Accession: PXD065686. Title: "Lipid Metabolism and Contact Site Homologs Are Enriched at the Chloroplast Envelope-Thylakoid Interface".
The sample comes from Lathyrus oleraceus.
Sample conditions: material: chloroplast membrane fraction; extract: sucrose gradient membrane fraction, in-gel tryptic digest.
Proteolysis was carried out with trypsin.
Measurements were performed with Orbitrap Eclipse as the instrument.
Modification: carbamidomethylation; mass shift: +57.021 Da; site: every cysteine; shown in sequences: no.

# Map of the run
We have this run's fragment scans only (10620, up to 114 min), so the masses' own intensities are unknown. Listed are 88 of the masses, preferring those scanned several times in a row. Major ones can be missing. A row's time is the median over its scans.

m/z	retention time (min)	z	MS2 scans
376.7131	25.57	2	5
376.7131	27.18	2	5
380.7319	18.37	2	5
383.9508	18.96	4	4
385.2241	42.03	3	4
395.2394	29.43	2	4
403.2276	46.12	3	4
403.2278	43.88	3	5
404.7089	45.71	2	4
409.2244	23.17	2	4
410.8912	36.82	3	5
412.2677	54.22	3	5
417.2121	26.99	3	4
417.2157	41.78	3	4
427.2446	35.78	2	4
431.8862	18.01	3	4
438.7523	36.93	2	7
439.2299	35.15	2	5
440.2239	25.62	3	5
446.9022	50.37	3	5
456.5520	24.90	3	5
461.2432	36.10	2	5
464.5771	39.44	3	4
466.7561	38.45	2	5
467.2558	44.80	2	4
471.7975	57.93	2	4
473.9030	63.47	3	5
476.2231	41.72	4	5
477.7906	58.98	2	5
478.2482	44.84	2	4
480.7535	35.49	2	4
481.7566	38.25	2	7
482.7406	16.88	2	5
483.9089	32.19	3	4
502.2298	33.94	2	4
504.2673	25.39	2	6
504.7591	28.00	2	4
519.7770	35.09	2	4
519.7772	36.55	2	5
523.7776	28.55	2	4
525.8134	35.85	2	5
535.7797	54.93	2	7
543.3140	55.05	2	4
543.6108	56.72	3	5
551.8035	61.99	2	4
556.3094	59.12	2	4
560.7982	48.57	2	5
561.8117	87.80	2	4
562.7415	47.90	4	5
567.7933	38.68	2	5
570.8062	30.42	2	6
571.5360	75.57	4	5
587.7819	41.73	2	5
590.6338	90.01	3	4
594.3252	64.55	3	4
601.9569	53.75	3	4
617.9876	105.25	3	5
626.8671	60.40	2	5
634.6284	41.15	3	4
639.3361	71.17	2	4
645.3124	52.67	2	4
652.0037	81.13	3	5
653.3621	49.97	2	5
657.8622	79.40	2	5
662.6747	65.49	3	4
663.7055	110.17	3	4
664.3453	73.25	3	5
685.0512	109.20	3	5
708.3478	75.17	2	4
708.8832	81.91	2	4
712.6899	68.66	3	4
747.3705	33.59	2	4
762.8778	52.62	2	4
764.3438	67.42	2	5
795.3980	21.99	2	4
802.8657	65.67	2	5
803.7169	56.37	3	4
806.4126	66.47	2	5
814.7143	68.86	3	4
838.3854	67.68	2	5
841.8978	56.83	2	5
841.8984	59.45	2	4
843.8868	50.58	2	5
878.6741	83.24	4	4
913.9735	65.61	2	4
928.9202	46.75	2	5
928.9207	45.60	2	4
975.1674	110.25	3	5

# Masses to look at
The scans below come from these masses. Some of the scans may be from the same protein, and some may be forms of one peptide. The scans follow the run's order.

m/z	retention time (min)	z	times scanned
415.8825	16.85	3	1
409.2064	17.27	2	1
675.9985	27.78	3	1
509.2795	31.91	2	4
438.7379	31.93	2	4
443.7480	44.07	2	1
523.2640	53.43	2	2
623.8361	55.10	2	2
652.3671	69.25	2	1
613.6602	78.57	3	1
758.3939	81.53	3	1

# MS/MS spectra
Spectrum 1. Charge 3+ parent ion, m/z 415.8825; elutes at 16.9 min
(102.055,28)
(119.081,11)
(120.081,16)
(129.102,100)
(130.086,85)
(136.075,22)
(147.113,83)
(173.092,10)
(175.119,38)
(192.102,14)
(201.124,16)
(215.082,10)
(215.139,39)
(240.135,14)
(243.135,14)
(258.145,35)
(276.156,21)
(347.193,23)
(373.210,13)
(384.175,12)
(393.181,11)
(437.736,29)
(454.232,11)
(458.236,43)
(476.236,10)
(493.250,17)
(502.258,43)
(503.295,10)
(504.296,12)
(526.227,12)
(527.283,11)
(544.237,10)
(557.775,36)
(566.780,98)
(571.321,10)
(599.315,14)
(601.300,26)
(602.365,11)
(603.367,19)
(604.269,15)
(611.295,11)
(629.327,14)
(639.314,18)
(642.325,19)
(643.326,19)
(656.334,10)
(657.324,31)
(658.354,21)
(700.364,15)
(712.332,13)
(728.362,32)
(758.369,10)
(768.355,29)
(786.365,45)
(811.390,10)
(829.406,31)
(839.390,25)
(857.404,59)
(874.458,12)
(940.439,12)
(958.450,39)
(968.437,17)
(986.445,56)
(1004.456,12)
Possible peptides:
1) IEEERIEAEK, 99%
Assignments: y1 = 147.113, y2 = 276.156, y3 = 347.193, y4 = 476.236, y7 = 874.458, y7(2+) = 437.736, y8(2+) = 502.258, y9(2+) = 566.780, b2 = 243.135, b5 = 657.324, y1-H2O = 129.102, y1-NH3 = 130.086, y2-H2O = 258.145, y8-H2O(2+) = 493.250, y9-H2O(2+) = 557.775, b5-H2O = 639.314, a2 = 215.139, a5 = 629.327, int(EEER) = 544.237, imm E = 102.055

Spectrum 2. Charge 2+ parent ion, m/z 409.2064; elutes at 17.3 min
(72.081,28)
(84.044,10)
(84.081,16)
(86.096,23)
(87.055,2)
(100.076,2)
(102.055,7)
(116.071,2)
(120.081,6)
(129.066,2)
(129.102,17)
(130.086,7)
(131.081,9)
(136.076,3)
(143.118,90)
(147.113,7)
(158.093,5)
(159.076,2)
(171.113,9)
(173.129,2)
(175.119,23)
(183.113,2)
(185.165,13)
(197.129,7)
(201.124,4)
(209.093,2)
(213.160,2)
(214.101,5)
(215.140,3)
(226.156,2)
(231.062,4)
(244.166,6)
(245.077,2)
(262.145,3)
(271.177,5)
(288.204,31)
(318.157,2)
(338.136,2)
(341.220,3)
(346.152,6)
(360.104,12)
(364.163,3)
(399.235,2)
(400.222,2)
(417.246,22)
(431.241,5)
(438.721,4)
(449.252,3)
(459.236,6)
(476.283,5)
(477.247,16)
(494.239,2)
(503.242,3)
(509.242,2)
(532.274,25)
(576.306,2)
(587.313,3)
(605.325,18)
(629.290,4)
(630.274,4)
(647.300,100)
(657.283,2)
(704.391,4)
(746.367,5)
Possible peptides:
1) GIDDLER, 50%
2) GIDDELR, 5%
The order of two neighbouring residues is in doubt.
Assignments, assuming the first: y1 = 175.119, y3 = 417.246, y4 = 532.274, y5 = 647.300, b2 = 171.113, y1-NH3 = 158.093, y3-H2O = 399.235, y3-NH3 = 400.222, y5-H2O = 629.290, y5-NH3 = 630.274, a2 = 143.118, int(DD) = 231.062, imm E-H2O = 84.044, imm L/I = 86.096, imm E = 102.055

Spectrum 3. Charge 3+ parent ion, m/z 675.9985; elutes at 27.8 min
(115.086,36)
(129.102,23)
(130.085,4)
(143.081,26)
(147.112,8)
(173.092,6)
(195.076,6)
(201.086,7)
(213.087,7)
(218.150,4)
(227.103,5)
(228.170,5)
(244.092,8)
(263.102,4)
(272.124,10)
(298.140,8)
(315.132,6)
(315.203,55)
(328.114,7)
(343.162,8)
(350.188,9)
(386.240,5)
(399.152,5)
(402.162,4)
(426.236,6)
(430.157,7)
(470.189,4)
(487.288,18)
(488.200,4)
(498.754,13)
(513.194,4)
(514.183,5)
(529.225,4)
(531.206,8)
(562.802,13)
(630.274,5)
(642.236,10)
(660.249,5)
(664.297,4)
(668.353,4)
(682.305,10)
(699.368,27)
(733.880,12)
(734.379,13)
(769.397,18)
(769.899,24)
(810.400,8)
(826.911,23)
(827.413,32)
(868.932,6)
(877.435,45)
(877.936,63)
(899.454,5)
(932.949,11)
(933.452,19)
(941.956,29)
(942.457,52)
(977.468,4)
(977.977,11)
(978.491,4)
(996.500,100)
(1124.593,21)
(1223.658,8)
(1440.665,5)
Possible peptides: no reliable match
Part of the spectrum fits: AAETDANEVKPEAPDTAPAK, 3+, precursor 675.66. Ions: b2 = 143.081, y1 = 147.112, y2 = 218.150, b3 = 272.124, y3 = 315.203, y4 = 386.240, y5 = 487.288, b5 = 488.200, y7 = 699.368, y10 = 996.500, y11 = 1124.593, y12 = 1223.658

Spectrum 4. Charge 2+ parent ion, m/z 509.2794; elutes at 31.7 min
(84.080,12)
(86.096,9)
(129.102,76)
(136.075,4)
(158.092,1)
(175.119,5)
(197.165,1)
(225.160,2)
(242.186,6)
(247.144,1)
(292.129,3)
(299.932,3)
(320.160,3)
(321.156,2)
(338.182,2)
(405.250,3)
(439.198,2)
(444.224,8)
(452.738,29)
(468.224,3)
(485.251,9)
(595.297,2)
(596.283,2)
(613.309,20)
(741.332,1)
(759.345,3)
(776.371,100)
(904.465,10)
Possible peptides:
1) IKYQFYR, 99%
Assignments: y1 = 175.119, y2 = 338.182, y3 = 485.251, y4 = 613.309, y5 = 776.371, y6 = 904.465, y6(2+) = 452.738, b2 = 242.186, b3 = 405.250, y1-NH3 = 158.092, y2-NH3 = 321.156, y3-NH3 = 468.224, y4-H2O = 595.297, y4-NH3 = 596.283, y5-NH3 = 759.345, y6-NH3(2+) = 444.224, b2-NH3 = 225.160, int(YQ) = 292.129, int(YQF) = 439.198, imm K-NH3 = 84.080, imm L/I = 86.096, imm Y = 136.075

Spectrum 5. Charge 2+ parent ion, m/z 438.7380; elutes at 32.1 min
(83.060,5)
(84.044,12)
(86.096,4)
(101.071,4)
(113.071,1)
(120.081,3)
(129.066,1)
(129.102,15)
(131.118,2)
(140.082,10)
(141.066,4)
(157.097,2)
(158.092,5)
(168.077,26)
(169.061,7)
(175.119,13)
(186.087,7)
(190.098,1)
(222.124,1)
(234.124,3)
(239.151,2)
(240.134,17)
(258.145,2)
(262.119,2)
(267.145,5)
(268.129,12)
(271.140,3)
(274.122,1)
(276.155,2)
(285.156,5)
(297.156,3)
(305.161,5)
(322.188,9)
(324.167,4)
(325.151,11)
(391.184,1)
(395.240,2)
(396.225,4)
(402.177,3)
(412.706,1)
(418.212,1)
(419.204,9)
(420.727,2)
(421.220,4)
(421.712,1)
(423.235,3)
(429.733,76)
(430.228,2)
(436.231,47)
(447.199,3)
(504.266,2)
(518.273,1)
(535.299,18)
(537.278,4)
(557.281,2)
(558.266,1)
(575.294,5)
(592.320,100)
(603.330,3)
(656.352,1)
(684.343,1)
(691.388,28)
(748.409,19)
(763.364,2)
Possible peptides:
1) QGVGVNFR, 99%
Assignments: y1 = 175.119, y2 = 322.188, y3 = 436.231, y4 = 535.299, y5 = 592.320, y6 = 691.388, y7 = 748.409, b2 = 186.087, b3 = 285.156, y2-NH3 = 305.161, y3-NH3 = 419.204, y4-NH3 = 518.273, y5-NH3 = 575.294, b2-H2O = 168.077, b2-NH3 = 169.061, b3-H2O = 267.145, b3-NH3 = 268.129, b4-H2O = 324.167, b4-NH3 = 325.151, b5-H2O = 423.235, b6-H2O = 537.278, b7-H2O = 684.343, a1 = 101.071, a2 = 158.092, parent-H2O(2+) = 429.733, parent-NH3(2+) = 430.228, int(GV-CO) = 129.102, int(GV) = 157.097, int(NF-CO) = 234.124, int(NF) = 262.119, int(GVN) = 271.140, imm Q-NH3 = 84.044, imm F = 120.081

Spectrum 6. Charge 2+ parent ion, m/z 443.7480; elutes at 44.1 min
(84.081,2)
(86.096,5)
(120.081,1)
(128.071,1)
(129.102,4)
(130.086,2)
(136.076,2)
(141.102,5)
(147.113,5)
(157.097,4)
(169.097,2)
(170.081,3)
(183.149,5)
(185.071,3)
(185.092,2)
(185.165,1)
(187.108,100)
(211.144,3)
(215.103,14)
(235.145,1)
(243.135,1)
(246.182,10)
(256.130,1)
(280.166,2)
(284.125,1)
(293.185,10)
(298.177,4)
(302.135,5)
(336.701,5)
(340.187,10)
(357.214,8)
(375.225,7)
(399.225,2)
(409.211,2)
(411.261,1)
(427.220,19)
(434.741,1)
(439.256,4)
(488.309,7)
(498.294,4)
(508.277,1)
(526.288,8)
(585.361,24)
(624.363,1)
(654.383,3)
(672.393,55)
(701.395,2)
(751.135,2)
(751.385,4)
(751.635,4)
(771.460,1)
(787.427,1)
Possible peptides:
1) N[Deamidated]VSPIEVK, 99%
Assignments: y1 = 147.113, y2 = 246.182, y3 = 375.225, y4 = 488.309, y5 = 585.361, y5(2+) = 293.185, y6 = 672.393, y6(2+) = 336.701, y7 = 771.460, b2 = 215.103, b3 = 302.135, y1-H2O = 129.102, y1-NH3 = 130.086, y3-H2O = 357.214, y6-H2O = 654.383, b3-H2O = 284.125, a2 = 187.108, parent-H2O(2+) = 434.741, int(SP-CO) = 157.097, int(PI-CO) = 183.149, int(SP) = 185.092, int(PI) = 211.144, int(IE) = 243.135, int(SPI-H2O) = 280.166, int(SPI) = 298.177, int(PIE) = 340.187, int(SPIE) = 427.220, int(PIEV) = 439.256, imm K-NH3 = 84.081, imm L/I = 86.096

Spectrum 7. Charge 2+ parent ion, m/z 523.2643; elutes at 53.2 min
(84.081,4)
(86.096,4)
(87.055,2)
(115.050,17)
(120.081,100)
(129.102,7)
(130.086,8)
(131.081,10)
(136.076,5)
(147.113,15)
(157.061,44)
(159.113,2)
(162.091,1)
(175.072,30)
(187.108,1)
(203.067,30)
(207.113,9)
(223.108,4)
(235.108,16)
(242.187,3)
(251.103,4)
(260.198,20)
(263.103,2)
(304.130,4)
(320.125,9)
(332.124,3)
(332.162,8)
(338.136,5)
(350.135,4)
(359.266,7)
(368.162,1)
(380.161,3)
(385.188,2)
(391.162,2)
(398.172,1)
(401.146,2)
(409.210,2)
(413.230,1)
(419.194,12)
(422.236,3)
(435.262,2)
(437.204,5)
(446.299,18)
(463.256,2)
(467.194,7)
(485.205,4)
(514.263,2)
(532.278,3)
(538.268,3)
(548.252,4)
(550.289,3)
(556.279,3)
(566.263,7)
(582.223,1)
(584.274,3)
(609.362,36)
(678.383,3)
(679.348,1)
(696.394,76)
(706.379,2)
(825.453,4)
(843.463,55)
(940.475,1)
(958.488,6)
Possible peptides:
1) SDFSYSVIK, 99%
Assignments: y1 = 147.113, y2 = 260.198, y3 = 359.266, y4 = 446.299, y5 = 609.362, y6 = 696.394, y7 = 843.463, y7(2+) = 422.236, y8 = 958.488, b2 = 203.067, b3 = 350.135, y1-H2O = 129.102, y1-NH3 = 130.086, y2-H2O = 242.187, y6-H2O = 678.383, y7-H2O = 825.453, y7-H2O(2+) = 413.230, y8-H2O = 940.475, b3-H2O = 332.124, b5-H2O = 582.223, a2 = 175.072, parent-H2O(2+) = 514.263, int(SV-CO) = 159.113, int(SV) = 187.108, int(FS-CO) = 207.113, int(SY-CO) = 223.108, int(FS) = 235.108, int(SY) = 251.103, int(DF) = 263.103, int(SYS-H2O) = 320.125, int(SYS) = 338.136, int(FSY-H2O) = 380.161, int(FSY) = 398.172, int(SYSV) = 437.204, int(YSVI) = 463.256, int(FSYS) = 485.205, imm K-NH3 = 84.081, imm L/I = 86.096, imm F = 120.081, imm Y = 136.076

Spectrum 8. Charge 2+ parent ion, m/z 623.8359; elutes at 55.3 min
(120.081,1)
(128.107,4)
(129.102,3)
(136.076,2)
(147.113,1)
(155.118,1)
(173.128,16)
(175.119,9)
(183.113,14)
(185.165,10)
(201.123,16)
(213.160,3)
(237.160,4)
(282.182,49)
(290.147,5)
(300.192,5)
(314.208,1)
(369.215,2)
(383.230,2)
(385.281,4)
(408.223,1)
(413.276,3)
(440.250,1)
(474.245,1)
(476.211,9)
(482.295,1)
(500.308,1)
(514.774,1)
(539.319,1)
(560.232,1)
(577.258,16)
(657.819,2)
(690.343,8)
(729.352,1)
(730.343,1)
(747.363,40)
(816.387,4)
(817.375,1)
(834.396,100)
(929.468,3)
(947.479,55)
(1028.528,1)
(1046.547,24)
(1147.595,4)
Possible peptides:
1) VTVISGLTGEDR, 99%
Assignments: y1 = 175.119, y2 = 290.147, y4 = 476.211, y5 = 577.258, y6 = 690.343, y7 = 747.363, y8 = 834.396, y9 = 947.479, y9(2+) = 474.245, y10 = 1046.547, y11 = 1147.595, b2 = 201.123, b3 = 300.192, b4 = 413.276, b5 = 500.308, y5-NH3 = 560.232, y7-H2O = 729.352, y7-NH3 = 730.343, y8-H2O = 816.387, y8-NH3 = 817.375, y9-H2O = 929.468, y10-H2O = 1028.528, y10-H2O(2+) = 514.774, b2-H2O = 183.113, b3-H2O = 282.182, b5-H2O = 482.295, b6-H2O = 539.319, a2 = 173.128, a4 = 385.281, int(VI-CO) = 185.165, int(VI) = 213.160, int(TVI) = 314.208

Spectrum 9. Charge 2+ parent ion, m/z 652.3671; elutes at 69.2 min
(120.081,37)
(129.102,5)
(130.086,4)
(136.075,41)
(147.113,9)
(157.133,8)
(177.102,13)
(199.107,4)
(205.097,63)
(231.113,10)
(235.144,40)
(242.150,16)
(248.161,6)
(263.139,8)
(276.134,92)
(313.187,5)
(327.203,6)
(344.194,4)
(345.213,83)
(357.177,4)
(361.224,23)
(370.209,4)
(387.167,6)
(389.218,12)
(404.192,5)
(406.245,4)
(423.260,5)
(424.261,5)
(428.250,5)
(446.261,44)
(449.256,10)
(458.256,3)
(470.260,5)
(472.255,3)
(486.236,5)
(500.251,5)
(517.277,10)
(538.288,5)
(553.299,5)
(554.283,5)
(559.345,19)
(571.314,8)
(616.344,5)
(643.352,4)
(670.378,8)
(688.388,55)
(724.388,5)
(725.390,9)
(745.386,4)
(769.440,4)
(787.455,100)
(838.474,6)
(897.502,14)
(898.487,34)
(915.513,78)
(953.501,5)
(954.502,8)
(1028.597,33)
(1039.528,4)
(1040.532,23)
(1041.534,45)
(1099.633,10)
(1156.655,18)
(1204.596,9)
Possible peptides:
1) FGALQVEITPTK, 99%
Assignments: y1 = 147.113, y2 = 248.161, y3 = 345.213, y4 = 446.261, y5 = 559.345, y6 = 688.388, y7 = 787.455, y8 = 915.513, y8(2+) = 458.256, y9 = 1028.597, y10 = 1099.633, y11 = 1156.655, b2 = 205.097, b3 = 276.134, b4 = 389.218, b5 = 517.277, b6 = 616.344, b7 = 745.386, y1-H2O = 129.102, y1-NH3 = 130.086, y3-H2O = 327.203, y4-H2O = 428.250, y6-H2O = 670.378, y7-H2O = 769.440, y8-H2O = 897.502, y8-NH3 = 898.487, y8-H2O(2+) = 449.256, b5-NH3 = 500.251, a2 = 177.102, a4 = 361.224, int(TP) = 199.107, int(LQ) = 242.150, int(ALQ) = 313.187, int(QVE) = 357.177, int(GALQ) = 370.209, int(LQVE) = 470.260, imm F = 120.081
Probably co-isolated: VYSDLSVDYLK, 2+, precursor 651.33. Ions: b2 = 263.139, y3 = 423.260, y4 = 538.288, y6 = 724.388, y9 = 1039.528

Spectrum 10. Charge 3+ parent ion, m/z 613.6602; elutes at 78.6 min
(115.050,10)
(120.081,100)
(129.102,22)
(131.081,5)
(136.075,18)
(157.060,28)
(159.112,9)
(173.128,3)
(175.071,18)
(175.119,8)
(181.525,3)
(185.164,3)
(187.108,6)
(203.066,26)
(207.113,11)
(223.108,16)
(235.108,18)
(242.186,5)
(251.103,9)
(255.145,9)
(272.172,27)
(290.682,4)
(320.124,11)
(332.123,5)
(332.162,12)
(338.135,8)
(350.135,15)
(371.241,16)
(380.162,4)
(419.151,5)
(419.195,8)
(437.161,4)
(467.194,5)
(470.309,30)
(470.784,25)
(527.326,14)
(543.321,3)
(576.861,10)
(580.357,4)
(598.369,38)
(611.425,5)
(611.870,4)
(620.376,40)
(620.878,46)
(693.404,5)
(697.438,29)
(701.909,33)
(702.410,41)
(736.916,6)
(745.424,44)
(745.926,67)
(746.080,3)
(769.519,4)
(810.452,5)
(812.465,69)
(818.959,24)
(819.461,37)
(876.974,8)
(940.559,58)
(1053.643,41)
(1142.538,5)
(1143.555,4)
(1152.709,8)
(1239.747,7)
Relative to scan 7, the neutral mass is about 793.44 Da heavier. Recurring here: that scan's b2 and b3. Shifted by that mass, divided by the ion's charge: scan 7's y1 to 940.559 (y8 here), y2 to 1053.643 (y9 here), y3 to 1152.709 (y10 here), y4 to 1239.747 (y11 here), y7(2+) to 818.959 (y14(2+) here).
Possible peptides:
1) SDFSYSVIKDVQVVPR, 99%
Assignments: y1 = 175.119, y2 = 272.172, y3 = 371.241, y4 = 470.309, y5 = 598.369, y6 = 697.438, y7 = 812.465, y8 = 940.559, y8(2+) = 470.784, y9 = 1053.643, y9(2+) = 527.326, y10 = 1152.709, y10(2+) = 576.861, y11 = 1239.747, y11(2+) = 620.376, y12(2+) = 701.909, y13(2+) = 745.424, y14(2+) = 818.959, b2 = 203.066, b3 = 350.135, b10 = 1142.538, y2-NH3 = 255.145, y13-NH3(2+) = 736.916, y14-NH3(2+) = 810.452, b3-H2O = 332.123, a2 = 175.071, int(SV-CO) = 159.112, int(SV) = 187.108, int(FS-CO) = 207.113, int(SY-CO) = 223.108, int(FS) = 235.108, int(IK) = 242.186, int(SY) = 251.103, int(SYS-H2O) = 320.124, int(SYS) = 338.135, imm F = 120.081, imm Y = 136.075, y11(2+) isotope = 620.878, y12(2+) isotope = 702.410, y13(2+) isotope = 745.926, y14(2+) isotope = 819.461

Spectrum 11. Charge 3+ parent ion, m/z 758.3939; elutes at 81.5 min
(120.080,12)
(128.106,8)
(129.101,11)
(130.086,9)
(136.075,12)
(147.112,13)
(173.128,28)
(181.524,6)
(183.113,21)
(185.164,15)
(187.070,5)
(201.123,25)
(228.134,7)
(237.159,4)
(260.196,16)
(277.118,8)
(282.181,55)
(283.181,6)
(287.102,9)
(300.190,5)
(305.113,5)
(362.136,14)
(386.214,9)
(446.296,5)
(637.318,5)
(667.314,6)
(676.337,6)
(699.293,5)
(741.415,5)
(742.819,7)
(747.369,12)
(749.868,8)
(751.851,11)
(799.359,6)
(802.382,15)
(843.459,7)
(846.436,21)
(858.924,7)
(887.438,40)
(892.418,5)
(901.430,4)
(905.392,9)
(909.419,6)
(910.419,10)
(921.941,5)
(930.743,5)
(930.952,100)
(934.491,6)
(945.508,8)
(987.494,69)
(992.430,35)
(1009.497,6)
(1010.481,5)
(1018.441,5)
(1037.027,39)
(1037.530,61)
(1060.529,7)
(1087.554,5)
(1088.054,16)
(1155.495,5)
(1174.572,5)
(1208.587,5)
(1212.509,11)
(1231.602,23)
Relative to scan 8, this peptide measures about 1026.50 Da heavier. Shared peaks include that scan's b2 and b3. Shifted by that mass, divided by the ion's charge: that scan's y9(2+) to 987.494 (y18(2+) here).
Possible peptides:
1) VTVISGLTGEDRSDFSYSVIK, 99%
Assignments: y1 = 147.112, y2 = 260.196, y4 = 446.296, y7 = 843.459, y13(2+) = 751.851, y14(2+) = 802.382, y15(2+) = 858.924, y16(2+) = 887.438, y17(2+) = 930.952, y18(2+) = 987.494, y19(2+) = 1037.027, y20(2+) = 1087.554, b2 = 201.123, b3 = 300.190, y1-H2O = 129.101, y1-NH3 = 130.086, y17-H2O(2+) = 921.941, b2-H2O = 183.113, b3-H2O = 282.181, a2 = 173.128, int(GE) = 187.070, imm F = 120.080, imm Y = 136.075, y19(2+) isotope = 1037.530

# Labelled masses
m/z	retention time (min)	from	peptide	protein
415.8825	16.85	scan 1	IEEERIEAEK	RPL9
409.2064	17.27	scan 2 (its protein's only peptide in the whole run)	GIDDLER (uncertain)	Protein BPS1, chloroplastic (A0A9D5B6J2), if the peptide is right (rests on one peptide)
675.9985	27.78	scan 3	unknown	-
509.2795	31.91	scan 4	IKYQFYR	Photosystem I reaction center subunit II, chloroplastic (A0A9D4XR09)
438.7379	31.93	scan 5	QGVGVNFR	Photosystem I reaction center subunit II, chloroplastic (A0A9D4XR09)
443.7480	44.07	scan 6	N[Deamidated]VSPIEVK	Photosystem I reaction center subunit II, chloroplastic (A0A9D4XR09)
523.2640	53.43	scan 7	SDFSYSVIK	YdbS-like PH domain-containing protein (A0A9D4YDE2)
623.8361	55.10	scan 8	VTVISGLTGEDR	YdbS-like PH domain-containing protein (A0A9D4YDE2)
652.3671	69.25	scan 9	FGALQVEITPTK	LOW protein: ammonium transporter 1-like protein (A0A9D4WAY2)
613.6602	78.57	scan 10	SDFSYSVIKDVQVVPR	YdbS-like PH domain-containing protein (A0A9D4YDE2)
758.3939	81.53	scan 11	VTVISGLTGEDRSDFSYSVIK	YdbS-like PH domain-containing protein (A0A9D4YDE2)

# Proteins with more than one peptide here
- Scans 4, 5 and 6: 3 peptides of Photosystem I reaction center subunit II, chloroplastic (KIW84_046436, A0A9D4XR09). These scans cover residues 146-152, 178-185 and 190-197 of its 220 residues.
- Scans 7, 8, 10 and 11: 4 peptides of YdbS-like PH domain-containing protein (KIW84_023603, A0A9D4YDE2). These scans cover residues 124-151 of its 205 residues.